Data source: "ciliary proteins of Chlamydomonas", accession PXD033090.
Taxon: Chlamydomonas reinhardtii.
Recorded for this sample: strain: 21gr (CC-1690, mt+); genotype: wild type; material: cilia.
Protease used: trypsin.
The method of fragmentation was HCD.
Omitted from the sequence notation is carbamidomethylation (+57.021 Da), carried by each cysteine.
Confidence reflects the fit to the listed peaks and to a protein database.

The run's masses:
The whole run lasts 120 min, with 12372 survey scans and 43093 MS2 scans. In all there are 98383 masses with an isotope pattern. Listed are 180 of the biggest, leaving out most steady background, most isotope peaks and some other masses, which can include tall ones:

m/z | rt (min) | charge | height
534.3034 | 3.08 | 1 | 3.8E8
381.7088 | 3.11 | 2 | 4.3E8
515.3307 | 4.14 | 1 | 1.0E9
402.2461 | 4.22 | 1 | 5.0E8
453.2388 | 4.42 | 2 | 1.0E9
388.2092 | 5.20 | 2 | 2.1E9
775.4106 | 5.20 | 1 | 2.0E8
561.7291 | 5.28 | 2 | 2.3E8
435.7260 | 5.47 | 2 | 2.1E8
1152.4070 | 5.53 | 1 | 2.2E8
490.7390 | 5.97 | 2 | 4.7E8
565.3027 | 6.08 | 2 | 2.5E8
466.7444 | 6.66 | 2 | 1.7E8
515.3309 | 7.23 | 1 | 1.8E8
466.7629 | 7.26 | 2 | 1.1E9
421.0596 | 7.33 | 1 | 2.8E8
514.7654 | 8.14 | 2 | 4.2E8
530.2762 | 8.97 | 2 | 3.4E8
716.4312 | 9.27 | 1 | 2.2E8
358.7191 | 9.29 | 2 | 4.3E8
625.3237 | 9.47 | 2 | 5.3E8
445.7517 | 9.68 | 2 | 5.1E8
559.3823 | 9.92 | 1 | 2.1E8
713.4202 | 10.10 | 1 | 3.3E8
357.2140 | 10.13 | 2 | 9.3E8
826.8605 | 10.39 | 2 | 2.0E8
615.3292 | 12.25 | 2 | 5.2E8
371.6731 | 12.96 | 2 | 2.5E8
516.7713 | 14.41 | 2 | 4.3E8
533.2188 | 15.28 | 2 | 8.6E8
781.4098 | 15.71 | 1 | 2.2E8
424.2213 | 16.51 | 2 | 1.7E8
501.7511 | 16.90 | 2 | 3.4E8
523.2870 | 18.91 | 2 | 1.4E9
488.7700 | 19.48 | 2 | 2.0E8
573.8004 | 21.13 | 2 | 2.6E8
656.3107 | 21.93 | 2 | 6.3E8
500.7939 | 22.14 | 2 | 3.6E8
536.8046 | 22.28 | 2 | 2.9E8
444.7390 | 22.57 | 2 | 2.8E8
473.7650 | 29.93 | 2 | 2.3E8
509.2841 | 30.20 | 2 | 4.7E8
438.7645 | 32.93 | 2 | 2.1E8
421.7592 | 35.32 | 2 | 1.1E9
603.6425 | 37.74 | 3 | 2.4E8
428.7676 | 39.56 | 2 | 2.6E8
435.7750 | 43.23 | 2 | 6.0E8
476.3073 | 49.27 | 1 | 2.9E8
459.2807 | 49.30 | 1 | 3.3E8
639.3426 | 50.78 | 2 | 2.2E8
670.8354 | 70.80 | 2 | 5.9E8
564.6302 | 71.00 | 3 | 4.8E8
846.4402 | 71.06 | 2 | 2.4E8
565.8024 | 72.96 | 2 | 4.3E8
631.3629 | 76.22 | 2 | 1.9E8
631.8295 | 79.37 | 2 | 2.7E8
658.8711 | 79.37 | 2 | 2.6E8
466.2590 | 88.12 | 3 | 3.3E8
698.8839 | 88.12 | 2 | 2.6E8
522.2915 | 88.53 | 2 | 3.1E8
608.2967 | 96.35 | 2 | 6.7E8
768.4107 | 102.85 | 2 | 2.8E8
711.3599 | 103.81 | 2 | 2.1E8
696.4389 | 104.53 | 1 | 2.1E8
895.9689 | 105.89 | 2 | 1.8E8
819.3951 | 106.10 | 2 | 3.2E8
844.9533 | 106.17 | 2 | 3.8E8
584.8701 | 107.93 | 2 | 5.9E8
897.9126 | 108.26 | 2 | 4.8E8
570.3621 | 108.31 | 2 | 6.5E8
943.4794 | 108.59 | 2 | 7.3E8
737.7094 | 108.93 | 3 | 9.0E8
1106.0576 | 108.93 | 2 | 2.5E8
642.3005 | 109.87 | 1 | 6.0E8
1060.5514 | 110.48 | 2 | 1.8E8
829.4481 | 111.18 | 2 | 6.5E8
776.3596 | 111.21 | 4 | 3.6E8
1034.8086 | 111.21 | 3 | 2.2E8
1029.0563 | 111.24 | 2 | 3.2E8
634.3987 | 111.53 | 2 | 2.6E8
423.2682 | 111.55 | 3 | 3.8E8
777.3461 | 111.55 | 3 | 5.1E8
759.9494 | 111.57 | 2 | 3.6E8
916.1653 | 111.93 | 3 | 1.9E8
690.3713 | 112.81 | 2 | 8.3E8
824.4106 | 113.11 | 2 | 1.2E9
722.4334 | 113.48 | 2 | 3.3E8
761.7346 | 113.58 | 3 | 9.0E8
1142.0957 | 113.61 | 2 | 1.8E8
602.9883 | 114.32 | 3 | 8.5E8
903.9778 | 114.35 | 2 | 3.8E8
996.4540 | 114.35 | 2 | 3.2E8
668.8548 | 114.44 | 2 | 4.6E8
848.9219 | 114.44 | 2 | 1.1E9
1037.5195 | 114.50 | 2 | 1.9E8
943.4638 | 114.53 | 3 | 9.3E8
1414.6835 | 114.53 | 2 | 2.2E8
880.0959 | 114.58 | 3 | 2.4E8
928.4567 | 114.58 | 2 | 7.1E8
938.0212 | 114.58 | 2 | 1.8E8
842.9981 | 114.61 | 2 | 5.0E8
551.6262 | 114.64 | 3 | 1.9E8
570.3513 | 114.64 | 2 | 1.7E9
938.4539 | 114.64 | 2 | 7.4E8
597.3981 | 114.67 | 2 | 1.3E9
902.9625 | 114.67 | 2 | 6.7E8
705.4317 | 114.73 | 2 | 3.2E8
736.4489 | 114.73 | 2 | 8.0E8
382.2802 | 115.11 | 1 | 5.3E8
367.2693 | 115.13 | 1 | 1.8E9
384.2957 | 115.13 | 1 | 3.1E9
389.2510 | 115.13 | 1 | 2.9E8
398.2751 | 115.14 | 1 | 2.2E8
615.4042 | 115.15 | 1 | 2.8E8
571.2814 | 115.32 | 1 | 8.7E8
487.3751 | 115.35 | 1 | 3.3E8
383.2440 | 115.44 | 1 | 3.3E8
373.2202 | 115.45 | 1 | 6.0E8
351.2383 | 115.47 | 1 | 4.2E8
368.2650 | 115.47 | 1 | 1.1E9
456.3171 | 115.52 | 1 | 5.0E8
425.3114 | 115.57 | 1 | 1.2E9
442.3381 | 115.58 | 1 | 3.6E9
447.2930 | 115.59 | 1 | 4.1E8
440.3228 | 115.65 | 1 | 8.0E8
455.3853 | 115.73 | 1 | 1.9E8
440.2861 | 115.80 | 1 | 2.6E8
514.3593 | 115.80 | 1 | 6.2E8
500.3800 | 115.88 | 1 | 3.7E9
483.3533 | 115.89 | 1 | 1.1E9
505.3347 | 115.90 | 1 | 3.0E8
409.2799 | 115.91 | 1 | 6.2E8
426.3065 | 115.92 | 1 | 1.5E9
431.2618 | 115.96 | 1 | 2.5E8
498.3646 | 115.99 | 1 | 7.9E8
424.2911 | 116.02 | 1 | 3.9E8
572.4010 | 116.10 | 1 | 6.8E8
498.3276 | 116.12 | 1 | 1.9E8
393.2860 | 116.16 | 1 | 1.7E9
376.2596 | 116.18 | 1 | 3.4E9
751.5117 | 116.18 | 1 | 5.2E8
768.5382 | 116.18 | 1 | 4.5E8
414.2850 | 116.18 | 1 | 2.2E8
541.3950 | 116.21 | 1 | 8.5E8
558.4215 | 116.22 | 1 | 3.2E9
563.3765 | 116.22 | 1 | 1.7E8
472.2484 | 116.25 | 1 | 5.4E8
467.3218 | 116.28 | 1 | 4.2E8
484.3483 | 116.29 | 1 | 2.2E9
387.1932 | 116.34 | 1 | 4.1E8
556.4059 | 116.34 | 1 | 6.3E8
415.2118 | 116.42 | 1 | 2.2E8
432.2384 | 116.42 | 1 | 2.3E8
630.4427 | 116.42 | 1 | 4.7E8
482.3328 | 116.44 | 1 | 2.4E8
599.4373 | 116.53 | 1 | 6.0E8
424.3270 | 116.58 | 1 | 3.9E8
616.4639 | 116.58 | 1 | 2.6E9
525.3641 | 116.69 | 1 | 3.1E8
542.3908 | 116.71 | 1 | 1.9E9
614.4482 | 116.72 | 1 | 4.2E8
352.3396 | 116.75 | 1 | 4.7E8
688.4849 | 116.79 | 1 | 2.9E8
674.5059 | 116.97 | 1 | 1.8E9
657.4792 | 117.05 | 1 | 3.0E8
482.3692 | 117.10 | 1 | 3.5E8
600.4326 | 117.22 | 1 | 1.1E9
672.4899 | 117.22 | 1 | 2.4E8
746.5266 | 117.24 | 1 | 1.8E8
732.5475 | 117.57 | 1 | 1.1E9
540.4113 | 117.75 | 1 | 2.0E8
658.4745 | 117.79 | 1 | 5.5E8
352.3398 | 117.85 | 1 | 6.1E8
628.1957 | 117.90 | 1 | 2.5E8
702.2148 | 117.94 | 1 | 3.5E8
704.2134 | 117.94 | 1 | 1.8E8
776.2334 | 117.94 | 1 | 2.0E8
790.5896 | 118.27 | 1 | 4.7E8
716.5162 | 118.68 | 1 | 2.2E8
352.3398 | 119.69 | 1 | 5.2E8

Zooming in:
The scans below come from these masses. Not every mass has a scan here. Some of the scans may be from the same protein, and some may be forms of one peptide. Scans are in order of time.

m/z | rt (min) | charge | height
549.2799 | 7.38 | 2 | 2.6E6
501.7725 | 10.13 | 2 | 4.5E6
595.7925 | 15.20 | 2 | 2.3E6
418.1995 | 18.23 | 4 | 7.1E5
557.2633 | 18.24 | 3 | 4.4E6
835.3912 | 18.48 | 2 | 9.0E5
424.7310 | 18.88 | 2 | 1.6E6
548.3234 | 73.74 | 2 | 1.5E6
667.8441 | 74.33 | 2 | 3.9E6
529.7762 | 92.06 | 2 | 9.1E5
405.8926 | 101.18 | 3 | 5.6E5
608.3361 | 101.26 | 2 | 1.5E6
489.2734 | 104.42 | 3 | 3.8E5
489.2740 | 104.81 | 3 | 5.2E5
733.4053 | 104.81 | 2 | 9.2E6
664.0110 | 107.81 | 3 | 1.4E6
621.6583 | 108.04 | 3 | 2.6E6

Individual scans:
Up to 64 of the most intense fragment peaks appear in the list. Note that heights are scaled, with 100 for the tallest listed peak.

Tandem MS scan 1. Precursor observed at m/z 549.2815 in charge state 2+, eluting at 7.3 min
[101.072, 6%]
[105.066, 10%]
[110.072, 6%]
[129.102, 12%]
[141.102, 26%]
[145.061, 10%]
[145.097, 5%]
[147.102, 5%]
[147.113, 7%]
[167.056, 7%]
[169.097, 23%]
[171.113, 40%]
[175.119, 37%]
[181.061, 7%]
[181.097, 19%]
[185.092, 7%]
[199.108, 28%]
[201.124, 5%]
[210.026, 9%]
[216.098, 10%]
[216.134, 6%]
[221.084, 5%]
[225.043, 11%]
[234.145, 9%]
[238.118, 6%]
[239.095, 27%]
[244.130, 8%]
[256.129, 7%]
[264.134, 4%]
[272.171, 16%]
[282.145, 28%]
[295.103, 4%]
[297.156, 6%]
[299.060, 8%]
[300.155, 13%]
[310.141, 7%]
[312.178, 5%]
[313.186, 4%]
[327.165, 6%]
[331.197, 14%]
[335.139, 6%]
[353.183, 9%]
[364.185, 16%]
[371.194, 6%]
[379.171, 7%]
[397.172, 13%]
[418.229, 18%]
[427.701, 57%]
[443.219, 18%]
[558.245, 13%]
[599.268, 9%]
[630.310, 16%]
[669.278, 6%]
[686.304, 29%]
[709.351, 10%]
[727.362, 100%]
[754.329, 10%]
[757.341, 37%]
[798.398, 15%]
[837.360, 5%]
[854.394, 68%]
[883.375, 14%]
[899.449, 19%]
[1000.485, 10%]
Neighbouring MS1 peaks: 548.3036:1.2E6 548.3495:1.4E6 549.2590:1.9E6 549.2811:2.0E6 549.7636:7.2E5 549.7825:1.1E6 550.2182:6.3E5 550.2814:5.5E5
Assigned peaks: 129.102 [y1-H2O]; 147.113 [y1]; 171.113 [a2]; 181.097 [b2-H2O]; 199.108 [b2]; 216.134 [y2-H2O]; 234.145 [y2]; 282.145 [b3-H2O]; 300.155 [b3]; 310.141 [int(PPD)]; 313.186 [y3-H2O]; 331.197 [y3]; 353.183 [b4-H2O]; 364.185 [y7^2]; 371.194 [b4]; 397.172 [int(PPDS)]; 418.229 [y4]; 630.310 [y6]; 709.351 [y7-H2O]; 727.362 [y7]; 798.398 [y8]; 899.449 [y9]; 1000.485 [y10]
Putative peptide: PTTAPPDSPSK (prob. 90%)

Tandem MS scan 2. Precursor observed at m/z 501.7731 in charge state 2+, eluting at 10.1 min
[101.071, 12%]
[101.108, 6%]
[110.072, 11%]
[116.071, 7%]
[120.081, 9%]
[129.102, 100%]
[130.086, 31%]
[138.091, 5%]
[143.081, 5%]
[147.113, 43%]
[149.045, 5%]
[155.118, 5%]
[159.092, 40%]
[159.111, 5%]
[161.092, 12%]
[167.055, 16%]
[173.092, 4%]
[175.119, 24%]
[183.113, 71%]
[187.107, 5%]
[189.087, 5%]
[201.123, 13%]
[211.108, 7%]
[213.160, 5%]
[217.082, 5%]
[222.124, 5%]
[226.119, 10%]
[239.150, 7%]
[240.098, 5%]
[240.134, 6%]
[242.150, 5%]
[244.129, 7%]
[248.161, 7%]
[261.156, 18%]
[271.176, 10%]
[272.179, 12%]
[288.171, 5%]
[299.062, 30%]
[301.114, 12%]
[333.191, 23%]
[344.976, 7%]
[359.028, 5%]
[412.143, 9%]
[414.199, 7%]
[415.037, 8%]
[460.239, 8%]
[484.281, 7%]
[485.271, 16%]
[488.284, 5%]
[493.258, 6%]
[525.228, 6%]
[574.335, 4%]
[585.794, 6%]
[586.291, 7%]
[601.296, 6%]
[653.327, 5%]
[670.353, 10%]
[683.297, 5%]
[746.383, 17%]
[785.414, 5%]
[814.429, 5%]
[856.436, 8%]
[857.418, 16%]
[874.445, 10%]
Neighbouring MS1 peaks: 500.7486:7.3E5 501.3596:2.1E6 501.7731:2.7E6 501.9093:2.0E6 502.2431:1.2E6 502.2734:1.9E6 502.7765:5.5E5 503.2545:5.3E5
Assigned peaks: 101.071 [Q immonium]; 101.108 [a1]; 129.102 [y1-H2O]; 130.086 [y1-NH3]; 147.113 [y1]; 159.092 [W immonium]; 239.150 [b2-H2O]; 240.134 [b2-NH3]; 301.114 [int(QGD)]; 333.191 [y2]; 414.199 [int(GDQL)]; 493.258 [precursor-NH3^2]; 574.335 [y4]; 653.327 [b6-NH3]; 670.353 [b6]; 746.383 [y6]; 856.436 [b7]; 857.418 [y7-NH3]; 874.445 [y7]
Putative peptide: KQGDQLWK (prob. 99%)

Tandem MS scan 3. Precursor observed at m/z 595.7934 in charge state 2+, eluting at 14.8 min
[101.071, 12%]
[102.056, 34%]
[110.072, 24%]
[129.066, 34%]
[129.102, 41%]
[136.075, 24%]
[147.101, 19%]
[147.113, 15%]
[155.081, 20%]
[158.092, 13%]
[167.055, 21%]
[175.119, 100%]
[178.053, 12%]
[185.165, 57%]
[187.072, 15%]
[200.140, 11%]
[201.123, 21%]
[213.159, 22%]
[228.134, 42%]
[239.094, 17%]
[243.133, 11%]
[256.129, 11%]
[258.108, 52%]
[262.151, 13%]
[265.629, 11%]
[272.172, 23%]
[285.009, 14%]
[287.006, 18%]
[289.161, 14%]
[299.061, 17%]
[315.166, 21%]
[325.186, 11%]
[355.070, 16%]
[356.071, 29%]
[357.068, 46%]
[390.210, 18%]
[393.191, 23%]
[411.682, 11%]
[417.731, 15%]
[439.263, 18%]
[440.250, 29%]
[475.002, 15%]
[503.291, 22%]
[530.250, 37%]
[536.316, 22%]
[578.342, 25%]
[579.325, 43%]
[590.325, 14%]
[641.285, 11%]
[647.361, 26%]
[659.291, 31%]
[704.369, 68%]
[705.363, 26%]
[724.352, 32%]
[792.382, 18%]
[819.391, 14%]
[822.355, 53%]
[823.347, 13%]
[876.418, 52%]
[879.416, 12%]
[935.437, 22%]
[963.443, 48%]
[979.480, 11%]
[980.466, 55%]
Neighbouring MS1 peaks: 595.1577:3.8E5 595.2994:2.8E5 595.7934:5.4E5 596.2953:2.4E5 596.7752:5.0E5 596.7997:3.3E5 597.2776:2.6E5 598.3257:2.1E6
Assigned peaks: 158.092 [y1-NH3]; 175.119 [y1]; 200.140 [a3]; 228.134 [b3]; 289.161 [y2]; 315.166 [b4]; 390.210 [y3]; 503.291 [y4]; 590.325 [y5]; 704.369 [y7]; 819.391 [y8]; 876.418 [y9]; 963.443 [y10]
Putative peptide: GGLSGDGGSLTNR (prob. 99%)

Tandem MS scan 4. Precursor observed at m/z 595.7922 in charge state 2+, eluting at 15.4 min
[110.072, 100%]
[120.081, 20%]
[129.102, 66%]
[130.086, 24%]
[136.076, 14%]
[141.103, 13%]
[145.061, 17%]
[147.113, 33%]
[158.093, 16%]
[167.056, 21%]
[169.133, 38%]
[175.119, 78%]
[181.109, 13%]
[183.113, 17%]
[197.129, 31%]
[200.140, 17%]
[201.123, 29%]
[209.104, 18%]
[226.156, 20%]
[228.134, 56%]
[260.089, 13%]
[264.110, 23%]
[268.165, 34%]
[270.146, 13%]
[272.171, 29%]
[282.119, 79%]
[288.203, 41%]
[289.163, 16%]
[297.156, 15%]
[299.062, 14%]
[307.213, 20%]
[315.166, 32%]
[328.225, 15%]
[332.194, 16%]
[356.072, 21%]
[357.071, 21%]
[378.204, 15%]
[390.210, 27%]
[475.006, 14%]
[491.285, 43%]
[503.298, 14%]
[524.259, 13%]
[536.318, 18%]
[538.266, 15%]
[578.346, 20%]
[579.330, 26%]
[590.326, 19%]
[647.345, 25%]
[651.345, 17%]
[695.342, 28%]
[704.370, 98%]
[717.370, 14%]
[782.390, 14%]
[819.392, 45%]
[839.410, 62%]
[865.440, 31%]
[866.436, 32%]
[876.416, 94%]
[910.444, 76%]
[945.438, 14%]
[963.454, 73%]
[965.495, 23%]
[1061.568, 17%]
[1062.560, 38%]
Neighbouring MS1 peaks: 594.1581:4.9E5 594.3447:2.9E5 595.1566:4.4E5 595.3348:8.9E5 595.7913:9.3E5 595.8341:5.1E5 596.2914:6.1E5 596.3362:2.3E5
Same precursor as scan 3. Recurring here: scan 3's y2, y3, y4, y5, y7, y8, y9 and y10.
Assigned peaks: 158.093 [y1-NH3]; 175.119 [y1]; 200.140 [a3]; 228.134 [b3]; 260.089 [int(SGD)]; 289.163 [y2]; 297.156 [b4-H2O]; 315.166 [b4]; 390.210 [y3]; 503.298 [y4]; 590.326 [y5]; 647.345 [y6]; 704.370 [y7]; 819.392 [y8]; 876.416 [y9]; 945.438 [y10-H2O]; 963.454 [y10]
Putative peptide: GGLSGDGGSLTNR (prob. 99%)

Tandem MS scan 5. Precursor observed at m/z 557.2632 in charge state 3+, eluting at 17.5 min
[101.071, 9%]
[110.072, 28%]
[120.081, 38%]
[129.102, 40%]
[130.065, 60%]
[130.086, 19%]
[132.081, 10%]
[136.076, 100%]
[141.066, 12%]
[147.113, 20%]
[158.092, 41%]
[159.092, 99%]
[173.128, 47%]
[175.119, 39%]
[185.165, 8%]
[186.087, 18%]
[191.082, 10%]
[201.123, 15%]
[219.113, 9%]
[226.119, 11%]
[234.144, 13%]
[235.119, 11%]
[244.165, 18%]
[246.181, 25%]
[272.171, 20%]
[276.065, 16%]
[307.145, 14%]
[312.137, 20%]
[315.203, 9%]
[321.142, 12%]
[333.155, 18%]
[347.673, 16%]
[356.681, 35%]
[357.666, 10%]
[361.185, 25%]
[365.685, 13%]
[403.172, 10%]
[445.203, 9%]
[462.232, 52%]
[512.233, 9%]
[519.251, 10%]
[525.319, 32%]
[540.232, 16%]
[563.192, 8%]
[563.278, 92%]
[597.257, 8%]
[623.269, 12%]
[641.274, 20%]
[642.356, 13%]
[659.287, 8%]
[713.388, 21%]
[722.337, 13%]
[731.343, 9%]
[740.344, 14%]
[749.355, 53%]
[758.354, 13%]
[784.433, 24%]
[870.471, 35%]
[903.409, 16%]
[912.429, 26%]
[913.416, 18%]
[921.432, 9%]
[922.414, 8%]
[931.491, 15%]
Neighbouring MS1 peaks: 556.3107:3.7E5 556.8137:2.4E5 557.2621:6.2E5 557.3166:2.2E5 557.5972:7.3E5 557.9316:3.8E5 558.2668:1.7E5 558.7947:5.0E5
Assigned peaks: 110.072 [H immonium]; 136.076 [Y immonium]; 158.092 [y1-NH3]; 159.092 [W immonium]; 173.128 [int(TV-CO)]; 175.119 [y1]; 201.123 [int(TV)]; 235.119 [int(PH)]; 321.142 [b6-H2O^2]; 361.185 [y3]; 403.172 [b4-H2O]; 445.203 [y4-NH3]; 462.232 [y4]; 540.232 [b5-H2O]; 563.278 [y5]; 641.274 [b6-H2O]; 659.287 [b6]; 731.343 [y6-H2O]; 740.344 [b7-H2O]; 749.355 [y6]; 758.354 [b7]; 903.409 [b8-H2O]; 912.429 [y7]; 921.432 [b8]
Putative peptide: EGPHHTVYWTTGER (prob. 99%)

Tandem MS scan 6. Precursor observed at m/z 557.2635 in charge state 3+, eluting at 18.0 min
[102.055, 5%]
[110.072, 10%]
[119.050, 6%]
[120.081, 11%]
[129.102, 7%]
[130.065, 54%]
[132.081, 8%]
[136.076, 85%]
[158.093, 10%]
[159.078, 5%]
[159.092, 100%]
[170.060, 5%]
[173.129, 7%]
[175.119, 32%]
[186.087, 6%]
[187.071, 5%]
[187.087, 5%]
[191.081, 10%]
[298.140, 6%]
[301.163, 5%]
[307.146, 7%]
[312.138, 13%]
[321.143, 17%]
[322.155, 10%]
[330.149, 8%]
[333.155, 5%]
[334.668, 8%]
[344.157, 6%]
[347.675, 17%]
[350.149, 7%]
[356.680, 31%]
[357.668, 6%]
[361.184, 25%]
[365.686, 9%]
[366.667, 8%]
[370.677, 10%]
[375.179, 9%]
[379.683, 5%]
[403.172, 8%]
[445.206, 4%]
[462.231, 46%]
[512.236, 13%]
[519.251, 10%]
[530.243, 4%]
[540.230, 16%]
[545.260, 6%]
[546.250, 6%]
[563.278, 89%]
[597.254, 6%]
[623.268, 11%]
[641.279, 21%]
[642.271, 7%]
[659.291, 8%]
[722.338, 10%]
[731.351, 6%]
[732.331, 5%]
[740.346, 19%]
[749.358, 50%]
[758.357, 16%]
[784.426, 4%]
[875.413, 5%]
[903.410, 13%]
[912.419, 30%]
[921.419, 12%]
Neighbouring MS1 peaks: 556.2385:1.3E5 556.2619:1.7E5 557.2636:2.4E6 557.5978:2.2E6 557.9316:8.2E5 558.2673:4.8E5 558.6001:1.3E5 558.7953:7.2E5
Same precursor as scan 5. Shared peaks include that scan's b7, b8, y1, y3, y4, y5, y6 and y7.
Assigned peaks: 102.055 [a1]; 110.072 [H immonium]; 136.076 [Y immonium]; 158.093 [y1-NH3]; 159.078 [a2]; 159.092 [W immonium]; 175.119 [y1]; 187.071 [b2]; 321.143 [b6-H2O^2]; 322.155 [int(YW-CO)]; 330.149 [b6^2]; 344.157 [y3-NH3]; 350.149 [int(YW)]; 361.184 [y3]; 366.667 [y6-NH3^2]; 370.677 [b7-H2O^2]; 375.179 [y6^2]; 379.683 [b7^2]; 403.172 [b4-H2O]; 445.206 [y4-NH3]; 462.231 [y4]; 540.230 [b5-H2O]; 545.260 [y5-H2O]; 546.250 [y5-NH3]; 563.278 [y5]; 641.279 [b6-H2O]; 659.291 [b6]; 731.351 [y6-H2O]; 732.331 [y6-NH3]; 740.346 [b7-H2O]; 749.358 [y6]; 758.357 [b7]; 903.410 [b8-H2O]; 912.419 [y7]; 921.419 [b8]
Putative peptide: EGPHHTVYWTTGER (prob. 99%)

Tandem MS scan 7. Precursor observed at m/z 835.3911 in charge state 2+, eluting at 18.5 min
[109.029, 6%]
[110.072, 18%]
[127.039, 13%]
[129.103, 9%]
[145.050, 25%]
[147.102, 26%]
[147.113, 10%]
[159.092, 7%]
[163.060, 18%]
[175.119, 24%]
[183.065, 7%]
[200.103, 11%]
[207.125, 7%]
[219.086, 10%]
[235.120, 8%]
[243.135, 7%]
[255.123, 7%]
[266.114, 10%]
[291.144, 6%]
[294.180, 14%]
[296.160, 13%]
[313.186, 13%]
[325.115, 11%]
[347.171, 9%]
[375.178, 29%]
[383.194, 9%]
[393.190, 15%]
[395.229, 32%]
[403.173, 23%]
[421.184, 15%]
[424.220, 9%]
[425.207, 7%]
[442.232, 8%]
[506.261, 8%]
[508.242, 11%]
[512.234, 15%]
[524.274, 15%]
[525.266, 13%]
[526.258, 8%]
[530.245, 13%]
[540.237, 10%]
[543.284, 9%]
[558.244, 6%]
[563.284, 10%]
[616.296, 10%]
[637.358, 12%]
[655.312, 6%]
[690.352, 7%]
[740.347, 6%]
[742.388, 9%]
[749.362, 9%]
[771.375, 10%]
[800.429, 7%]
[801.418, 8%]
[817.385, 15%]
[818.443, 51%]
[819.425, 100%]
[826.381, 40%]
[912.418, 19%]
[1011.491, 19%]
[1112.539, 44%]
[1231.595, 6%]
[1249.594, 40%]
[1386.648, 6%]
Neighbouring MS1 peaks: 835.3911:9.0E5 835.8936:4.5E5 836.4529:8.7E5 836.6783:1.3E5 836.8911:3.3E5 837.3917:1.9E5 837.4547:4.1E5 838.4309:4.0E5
The same neutral mass as scan 5, in a different charge state. Shared peaks include that scan's y1, y5, y6 and y7.
Assigned peaks: 110.072 [H immonium]; 159.092 [W immonium]; 175.119 [y1]; 266.114 [b3-H2O]; 393.190 [a4]; 403.173 [b4-H2O]; 421.184 [b4]; 530.245 [a5]; 540.237 [b5-H2O]; 558.244 [b5]; 563.284 [y5]; 616.296 [y10-H2O^2]; 655.312 [b11^2]; 740.347 [b7-H2O]; 749.362 [y6]; 826.381 [precursor-H2O^2]; 912.418 [y7]; 1011.491 [y8]; 1112.539 [y9]; 1231.595 [y10-H2O]; 1249.594 [y10]; 1386.648 [y11]
Putative peptide: EGPHHTVYWTTGER (prob. 99%)

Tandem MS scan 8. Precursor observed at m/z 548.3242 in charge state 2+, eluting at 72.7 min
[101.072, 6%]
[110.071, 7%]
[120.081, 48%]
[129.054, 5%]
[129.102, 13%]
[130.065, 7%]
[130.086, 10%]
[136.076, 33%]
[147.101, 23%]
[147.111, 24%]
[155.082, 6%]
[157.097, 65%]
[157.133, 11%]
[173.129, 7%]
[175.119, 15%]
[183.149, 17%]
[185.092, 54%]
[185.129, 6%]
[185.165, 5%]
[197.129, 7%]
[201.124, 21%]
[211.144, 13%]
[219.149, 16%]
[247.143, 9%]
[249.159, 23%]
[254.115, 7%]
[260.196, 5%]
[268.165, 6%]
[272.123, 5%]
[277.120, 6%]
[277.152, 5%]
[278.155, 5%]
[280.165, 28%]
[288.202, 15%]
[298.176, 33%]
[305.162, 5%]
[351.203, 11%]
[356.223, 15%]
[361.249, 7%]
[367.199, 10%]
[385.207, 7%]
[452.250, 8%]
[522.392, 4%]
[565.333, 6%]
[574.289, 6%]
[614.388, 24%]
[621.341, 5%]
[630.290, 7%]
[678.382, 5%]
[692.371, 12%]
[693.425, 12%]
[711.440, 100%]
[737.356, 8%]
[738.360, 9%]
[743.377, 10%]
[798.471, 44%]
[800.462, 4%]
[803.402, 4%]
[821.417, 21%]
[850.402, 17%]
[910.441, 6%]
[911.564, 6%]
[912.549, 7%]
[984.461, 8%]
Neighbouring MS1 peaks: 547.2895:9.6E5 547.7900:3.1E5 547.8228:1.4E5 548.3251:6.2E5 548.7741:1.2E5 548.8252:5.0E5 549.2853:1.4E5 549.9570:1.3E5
Assigned peaks: 129.102 [y1-H2O]; 130.086 [y1-NH3]; 147.111 [y1]; 155.082 [int(PG)]; 157.097 [a2]; 173.129 [int(LS-CO)]; 183.149 [int(PL-CO)]; 185.092 [b2]; 201.124 [int(LS)]; 211.144 [int(PL)]; 260.196 [y2]; 280.165 [b3-H2O]; 298.176 [b3]; 351.203 [int(PPGV)]; 356.223 [y7^2]; 361.249 [y3]; 367.199 [b4-H2O]; 385.207 [b4]; 452.250 [int(PPGVT)]; 565.333 [int(PPGVTI)]; 614.388 [y6]; 693.425 [y7-H2O]; 711.440 [y7]; 798.471 [y8]; 911.564 [y9]
Putative peptide: SPLSPPGVTIK (prob. 99%)

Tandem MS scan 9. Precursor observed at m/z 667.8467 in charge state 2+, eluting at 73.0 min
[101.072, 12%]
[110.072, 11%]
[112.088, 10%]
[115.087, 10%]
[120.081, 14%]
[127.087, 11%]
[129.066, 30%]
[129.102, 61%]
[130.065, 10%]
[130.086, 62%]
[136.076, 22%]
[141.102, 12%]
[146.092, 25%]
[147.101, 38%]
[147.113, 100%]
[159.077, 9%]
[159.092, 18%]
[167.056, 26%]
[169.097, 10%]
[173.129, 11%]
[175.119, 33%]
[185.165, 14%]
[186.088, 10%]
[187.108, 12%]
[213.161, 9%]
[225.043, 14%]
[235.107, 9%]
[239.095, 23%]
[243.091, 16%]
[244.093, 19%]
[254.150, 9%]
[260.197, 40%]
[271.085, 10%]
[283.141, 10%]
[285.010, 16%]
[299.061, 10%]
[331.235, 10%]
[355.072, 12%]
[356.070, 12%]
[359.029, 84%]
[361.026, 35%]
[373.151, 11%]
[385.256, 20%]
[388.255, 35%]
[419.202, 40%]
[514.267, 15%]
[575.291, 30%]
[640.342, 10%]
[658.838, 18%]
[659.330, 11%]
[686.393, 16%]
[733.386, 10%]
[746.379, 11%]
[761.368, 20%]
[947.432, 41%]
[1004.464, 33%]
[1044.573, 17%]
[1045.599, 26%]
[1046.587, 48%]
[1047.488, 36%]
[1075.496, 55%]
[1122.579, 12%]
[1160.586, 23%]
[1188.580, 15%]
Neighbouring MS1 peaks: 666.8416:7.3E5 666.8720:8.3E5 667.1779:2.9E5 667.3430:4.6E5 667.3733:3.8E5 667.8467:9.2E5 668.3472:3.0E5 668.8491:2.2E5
Assigned peaks: 112.088 [R-NH3 immonium]; 120.081 [F immonium]; 129.102 [y1-H2O]; 130.086 [y1-NH3]; 147.113 [y1]; 159.092 [W immonium]; 244.093 [int(ADG)]; 260.197 [y2]; 331.235 [y3]; 373.151 [int(WAD)]; 388.255 [y4]; 419.202 [b3]; 575.291 [b5]; 658.838 [precursor-H2O^2]; 659.330 [precursor-NH3^2]; 761.368 [b6]; 947.432 [b8]; 1004.464 [b9]; 1075.496 [b10]; 1160.586 [y11-H2O]; 1188.580 [b11]
Putative peptide: RFDGVWADGAIK (prob. 99%)

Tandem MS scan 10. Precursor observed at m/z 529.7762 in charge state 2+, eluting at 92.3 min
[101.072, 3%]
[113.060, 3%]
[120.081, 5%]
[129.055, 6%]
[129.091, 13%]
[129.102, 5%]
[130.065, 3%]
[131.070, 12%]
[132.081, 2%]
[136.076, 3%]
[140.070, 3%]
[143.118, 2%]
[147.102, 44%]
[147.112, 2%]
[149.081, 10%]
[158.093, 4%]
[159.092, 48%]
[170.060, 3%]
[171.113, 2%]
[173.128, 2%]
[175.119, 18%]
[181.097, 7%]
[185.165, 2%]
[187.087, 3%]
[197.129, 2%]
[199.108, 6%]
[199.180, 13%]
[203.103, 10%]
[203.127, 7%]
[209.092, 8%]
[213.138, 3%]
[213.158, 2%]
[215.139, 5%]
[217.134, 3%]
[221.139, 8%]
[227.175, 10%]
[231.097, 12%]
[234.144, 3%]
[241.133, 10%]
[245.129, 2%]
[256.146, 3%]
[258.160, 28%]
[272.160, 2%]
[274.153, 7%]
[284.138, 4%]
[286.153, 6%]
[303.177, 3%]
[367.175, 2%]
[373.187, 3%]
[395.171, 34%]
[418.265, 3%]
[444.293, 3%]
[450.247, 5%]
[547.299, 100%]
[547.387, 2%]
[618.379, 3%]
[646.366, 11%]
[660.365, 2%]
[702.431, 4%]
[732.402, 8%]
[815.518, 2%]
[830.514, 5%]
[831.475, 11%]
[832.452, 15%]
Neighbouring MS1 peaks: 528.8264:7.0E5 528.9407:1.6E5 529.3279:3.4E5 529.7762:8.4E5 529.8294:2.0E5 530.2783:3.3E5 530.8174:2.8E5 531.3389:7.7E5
Assigned peaks: 101.072 [Q immonium]; 120.081 [F immonium]; 158.093 [y1-NH3]; 159.092 [W immonium]; 175.119 [y1]; 197.129 [int(VP)]; 199.108 [a2]; 209.092 [b2-H2O]; 217.134 [int(PF-CO)]; 245.129 [int(PF)]; 256.146 [int(PW-CO)]; 274.153 [y4^2]; 284.138 [int(PW)]; 286.153 [y2-NH3]; 303.177 [y2]; 373.187 [int(PFQ)]; 395.171 [b3-H2O]; 450.247 [y3]; 547.299 [y4]; 646.366 [y5]; 832.452 [y6]
Putative peptide: EPWVPFQR (prob. 99%)

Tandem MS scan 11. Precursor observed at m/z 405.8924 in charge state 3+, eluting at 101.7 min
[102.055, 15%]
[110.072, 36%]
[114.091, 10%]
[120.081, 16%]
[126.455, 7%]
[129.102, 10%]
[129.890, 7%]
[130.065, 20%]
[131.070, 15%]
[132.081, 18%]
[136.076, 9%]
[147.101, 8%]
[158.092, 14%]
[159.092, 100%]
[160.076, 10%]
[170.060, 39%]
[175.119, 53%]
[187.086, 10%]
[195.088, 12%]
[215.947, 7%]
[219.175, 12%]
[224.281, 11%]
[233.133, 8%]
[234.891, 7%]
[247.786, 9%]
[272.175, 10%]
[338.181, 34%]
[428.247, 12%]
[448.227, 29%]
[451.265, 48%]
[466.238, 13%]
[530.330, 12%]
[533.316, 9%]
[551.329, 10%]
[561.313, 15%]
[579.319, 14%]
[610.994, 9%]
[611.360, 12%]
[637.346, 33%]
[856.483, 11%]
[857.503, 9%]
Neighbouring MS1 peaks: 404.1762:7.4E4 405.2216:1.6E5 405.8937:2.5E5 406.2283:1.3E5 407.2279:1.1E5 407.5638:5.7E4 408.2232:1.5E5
Assigned peaks: 110.072 [H immonium]; 136.076 [Y immonium]; 158.092 [y1-NH3]; 159.092 [W immonium]; 175.119 [y1]; 195.088 [b2]; 338.181 [y2]; 448.227 [b5-H2O]; 451.265 [y3]; 466.238 [b5]; 551.329 [a6]; 561.313 [b6-H2O]; 579.319 [b6]; 637.346 [y4]
Putative peptide: HGLGTLWLYR (prob. 95%)

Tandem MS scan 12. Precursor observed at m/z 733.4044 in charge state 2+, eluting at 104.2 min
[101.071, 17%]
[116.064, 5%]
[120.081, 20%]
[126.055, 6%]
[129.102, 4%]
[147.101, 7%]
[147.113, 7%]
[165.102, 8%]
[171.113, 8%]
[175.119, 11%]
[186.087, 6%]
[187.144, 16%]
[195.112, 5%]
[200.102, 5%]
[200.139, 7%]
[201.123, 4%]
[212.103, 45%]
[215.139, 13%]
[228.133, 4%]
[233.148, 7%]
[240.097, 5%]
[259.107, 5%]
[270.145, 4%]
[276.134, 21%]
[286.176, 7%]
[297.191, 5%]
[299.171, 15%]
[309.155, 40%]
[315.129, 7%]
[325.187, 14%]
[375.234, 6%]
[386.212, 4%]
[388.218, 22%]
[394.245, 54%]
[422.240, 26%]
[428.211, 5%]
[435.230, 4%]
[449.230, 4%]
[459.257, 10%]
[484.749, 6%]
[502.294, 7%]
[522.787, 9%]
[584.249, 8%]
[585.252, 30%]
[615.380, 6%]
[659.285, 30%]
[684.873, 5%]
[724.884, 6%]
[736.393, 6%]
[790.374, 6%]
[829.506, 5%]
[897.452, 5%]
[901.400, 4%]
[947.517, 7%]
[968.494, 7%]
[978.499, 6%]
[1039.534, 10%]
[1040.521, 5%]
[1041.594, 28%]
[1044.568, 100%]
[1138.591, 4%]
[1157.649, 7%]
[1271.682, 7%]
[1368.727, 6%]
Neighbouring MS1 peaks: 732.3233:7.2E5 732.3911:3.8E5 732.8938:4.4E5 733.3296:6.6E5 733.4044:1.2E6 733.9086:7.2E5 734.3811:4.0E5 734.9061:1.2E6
Assigned peaks: 175.119 [y1]; 195.112 [b2]; 286.176 [int(LTA)]; 309.155 [b3]; 325.187 [int(PNI)]; 375.234 [y3]; 394.245 [a4]; 422.240 [b4]; 522.787 [y10^2]; 684.873 [y13^2]; 724.884 [precursor-NH3^2]; 947.517 [y9]; 1044.568 [y10]; 1157.649 [y11]; 1271.682 [y12]
Putative peptide: PPNIPGTLTAESLR (prob. 99%)

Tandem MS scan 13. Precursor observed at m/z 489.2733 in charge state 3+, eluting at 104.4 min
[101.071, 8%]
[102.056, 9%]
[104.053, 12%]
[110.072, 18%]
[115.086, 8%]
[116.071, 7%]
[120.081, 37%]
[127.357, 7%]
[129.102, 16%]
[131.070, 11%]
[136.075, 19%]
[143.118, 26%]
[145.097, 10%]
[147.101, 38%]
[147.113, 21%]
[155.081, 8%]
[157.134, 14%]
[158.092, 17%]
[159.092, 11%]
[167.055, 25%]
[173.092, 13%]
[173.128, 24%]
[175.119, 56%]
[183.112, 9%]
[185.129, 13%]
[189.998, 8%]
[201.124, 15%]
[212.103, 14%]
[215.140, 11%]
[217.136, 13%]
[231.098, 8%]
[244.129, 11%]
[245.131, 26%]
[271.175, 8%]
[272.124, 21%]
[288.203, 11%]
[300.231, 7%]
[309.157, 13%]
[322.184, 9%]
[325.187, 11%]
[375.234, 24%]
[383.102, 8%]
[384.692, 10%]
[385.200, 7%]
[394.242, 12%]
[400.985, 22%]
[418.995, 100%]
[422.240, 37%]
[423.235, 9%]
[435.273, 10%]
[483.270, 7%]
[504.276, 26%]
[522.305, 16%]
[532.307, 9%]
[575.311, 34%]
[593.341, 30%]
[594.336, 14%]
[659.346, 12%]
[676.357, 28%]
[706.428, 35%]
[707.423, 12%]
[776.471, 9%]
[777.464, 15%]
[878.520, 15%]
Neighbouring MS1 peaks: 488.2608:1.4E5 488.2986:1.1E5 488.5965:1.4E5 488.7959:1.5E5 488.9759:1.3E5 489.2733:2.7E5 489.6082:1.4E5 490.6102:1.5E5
Same neutral mass as scan 12, at another charge and at about the same time. Recurring here: scan 12's b3, b4, y1 and y3.
Assigned peaks: 102.056 [E immonium]; 158.092 [y1-NH3]; 175.119 [y1]; 244.129 [y4-NH3^2]; 271.175 [y2-NH3]; 288.203 [y2]; 309.157 [b3]; 325.187 [int(PNI)]; 375.234 [y3]; 394.242 [a4]; 422.240 [b4]; 483.270 [precursor-H2O^3]; 504.276 [y4]; 575.311 [y5]; 659.346 [b7-H2O]; 676.357 [y6]
Putative peptide: PPNIPGTLTAESLR (prob. 99%)

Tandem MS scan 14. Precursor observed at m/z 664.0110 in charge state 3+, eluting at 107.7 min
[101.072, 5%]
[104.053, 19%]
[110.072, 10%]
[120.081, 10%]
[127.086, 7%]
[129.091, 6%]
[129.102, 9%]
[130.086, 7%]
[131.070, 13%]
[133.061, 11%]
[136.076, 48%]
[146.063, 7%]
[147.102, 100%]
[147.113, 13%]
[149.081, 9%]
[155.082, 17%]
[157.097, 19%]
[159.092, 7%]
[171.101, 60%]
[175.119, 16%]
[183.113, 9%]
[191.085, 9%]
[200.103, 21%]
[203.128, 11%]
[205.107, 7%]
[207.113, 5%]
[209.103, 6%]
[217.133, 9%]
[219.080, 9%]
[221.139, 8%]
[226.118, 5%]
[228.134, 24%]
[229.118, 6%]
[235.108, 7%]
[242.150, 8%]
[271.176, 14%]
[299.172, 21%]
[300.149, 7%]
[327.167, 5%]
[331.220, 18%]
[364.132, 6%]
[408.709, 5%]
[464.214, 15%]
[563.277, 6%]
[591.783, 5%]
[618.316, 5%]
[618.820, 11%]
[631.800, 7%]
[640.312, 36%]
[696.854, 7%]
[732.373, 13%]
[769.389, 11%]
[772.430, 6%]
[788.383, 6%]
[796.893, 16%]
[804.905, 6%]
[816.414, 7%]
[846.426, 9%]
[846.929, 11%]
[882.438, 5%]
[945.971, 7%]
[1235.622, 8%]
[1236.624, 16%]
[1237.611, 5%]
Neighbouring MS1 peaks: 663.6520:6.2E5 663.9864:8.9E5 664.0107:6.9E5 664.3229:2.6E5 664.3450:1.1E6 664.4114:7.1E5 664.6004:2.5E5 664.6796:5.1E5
Assigned peaks: 129.102 [a2]; 157.097 [b2]; 159.092 [W immonium]; 175.119 [y1]; 200.103 [int(GAA)]; 228.134 [b3]; 242.150 [int(AAV)]; 271.176 [a4]; 299.172 [b4]; 331.220 [y2]; 408.709 [y6^2]; 464.214 [int(PGPPD)]; 563.277 [y9^2]; 591.783 [y10^2]; 631.800 [y11-NH3^2]; 640.312 [y11^2]; 696.854 [y12^2]; 732.373 [y13^2]; 788.383 [y14-NH3^2]; 796.893 [y14^2]; 816.414 [y6]; 846.426 [y15^2]; 846.929 [y15^2 M+1]; 945.971 [y18^2]
Putative peptide: VGAAVEALPGPPDWSPDRR (prob. 99%)

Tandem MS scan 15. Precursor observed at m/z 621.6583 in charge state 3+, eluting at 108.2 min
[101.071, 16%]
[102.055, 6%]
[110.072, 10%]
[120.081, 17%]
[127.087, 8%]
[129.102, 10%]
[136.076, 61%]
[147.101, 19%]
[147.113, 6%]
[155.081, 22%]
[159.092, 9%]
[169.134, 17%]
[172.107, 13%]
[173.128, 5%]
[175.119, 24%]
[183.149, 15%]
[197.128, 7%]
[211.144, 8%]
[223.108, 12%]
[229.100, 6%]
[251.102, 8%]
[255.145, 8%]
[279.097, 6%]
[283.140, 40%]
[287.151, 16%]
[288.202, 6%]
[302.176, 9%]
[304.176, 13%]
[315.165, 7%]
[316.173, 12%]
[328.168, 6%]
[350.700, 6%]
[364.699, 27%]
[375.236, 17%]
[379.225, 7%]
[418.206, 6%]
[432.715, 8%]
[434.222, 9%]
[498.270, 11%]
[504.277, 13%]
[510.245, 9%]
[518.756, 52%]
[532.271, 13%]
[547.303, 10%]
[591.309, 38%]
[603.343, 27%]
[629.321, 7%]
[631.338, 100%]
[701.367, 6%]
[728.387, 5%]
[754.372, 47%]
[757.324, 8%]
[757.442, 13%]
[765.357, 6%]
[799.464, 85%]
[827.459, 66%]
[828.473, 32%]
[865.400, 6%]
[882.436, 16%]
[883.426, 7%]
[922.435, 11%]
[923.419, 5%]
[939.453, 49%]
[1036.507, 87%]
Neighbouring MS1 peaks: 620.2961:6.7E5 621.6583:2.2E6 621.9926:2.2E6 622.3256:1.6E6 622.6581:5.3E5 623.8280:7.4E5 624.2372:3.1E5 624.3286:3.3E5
Assigned peaks: 101.071 [Q immonium]; 102.055 [E immonium]; 120.081 [F immonium]; 127.087 [int(PG-CO)]; 136.076 [Y immonium]; 155.081 [int(PG)]; 169.134 [int(VP-CO)]; 175.119 [y1]; 197.128 [int(VP)]; 223.108 [int(YS-CO)]; 229.100 [int(PM)]; 251.102 [int(YS)]; 283.140 [int(PGQ)]; 287.151 [b2-NH3]; 288.202 [y2]; 304.176 [b2]; 316.173 [b5^2]; 328.168 [int(PMV)]; 364.699 [b6^2]; 375.236 [y3]; 432.715 [y7-H2O^2]; 504.277 [y4]; 510.245 [y9-NH3^2]; 518.756 [y9^2]; 532.271 [b4]; 591.309 [y5]; 603.343 [a5]; 631.338 [b5]; 728.387 [b6]; 754.372 [y6]; 799.464 [a7]; 827.459 [b7]; 865.400 [y7-NH3]; 882.436 [y7]; 939.453 [y8]; 1036.507 [y9]
Putative peptide: FRPMVPVPGQYSESLR (prob. 99%)

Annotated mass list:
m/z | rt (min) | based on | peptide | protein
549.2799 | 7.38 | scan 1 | PTTAPPDSPSK | Uncharacterized protein (A0A2K3D2J5)
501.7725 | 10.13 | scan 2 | KQGDQLWK | MORN repeat-containing protein 3 (A0A2K3DJP7)
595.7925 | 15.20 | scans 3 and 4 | GGLSGDGGSLTNR | Uncharacterized protein (A0A2K3D2J5)
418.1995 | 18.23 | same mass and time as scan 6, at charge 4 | EGPHHTVYWTTGER | MORN repeat-containing protein 3 (A0A2K3DJP7)
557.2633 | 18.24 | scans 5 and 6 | EGPHHTVYWTTGER | MORN repeat-containing protein 3 (A0A2K3DJP7)
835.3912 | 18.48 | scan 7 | EGPHHTVYWTTGER | MORN repeat-containing protein 3 (A0A2K3DJP7)
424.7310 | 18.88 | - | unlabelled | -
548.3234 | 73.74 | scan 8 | SPLSPPGVTIK | Uncharacterized protein (A0A2K3D2J5)
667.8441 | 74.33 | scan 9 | RFDGVWADGAIK | MORN repeat-containing protein 3 (A0A2K3DJP7)
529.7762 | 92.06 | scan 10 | EPWVPFQR | Uncharacterized protein (A0A2K3D2J5)
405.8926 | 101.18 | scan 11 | HGLGTLWLYR | MORN repeat-containing protein 3 (A0A2K3DJP7)
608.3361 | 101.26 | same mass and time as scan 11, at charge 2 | HGLGTLWLYR | MORN repeat-containing protein 3 (A0A2K3DJP7)
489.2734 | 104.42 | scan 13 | PPNIPGTLTAESLR | MORN repeat-containing protein 3 (A0A2K3DJP7)
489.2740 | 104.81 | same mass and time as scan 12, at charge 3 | PPNIPGTLTAESLR | MORN repeat-containing protein 3 (A0A2K3DJP7)
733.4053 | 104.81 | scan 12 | PPNIPGTLTAESLR | MORN repeat-containing protein 3 (A0A2K3DJP7)
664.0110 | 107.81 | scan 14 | VGAAVEALPGPPDWSPDRR | Uncharacterized protein (A0A2K3D2J5)
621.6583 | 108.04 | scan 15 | FRPMVPVPGQYSESLR | Uncharacterized protein (A0A2K3D2J5)

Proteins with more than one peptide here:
- Scans 1, 3, 4, 8, 10, 14 and 15: 6 peptides of Uncharacterized protein (CHLRE_12g511300v5, A0A2K3D2J5). These scans cover residues 73-83, 120-138, 245-260, 312-330 and 446-458 of its 486 residues.
- Scans 2, 5, 6, 7, 9, 11, 12 and 13: 5 peptides of MORN repeat-containing protein 3 (CHLRE_07g328350v5, A0A2K3DJP7). These scans cover residues 2-15, 17-24, 33-46, 80-89 and 196-207 of its 256 residues.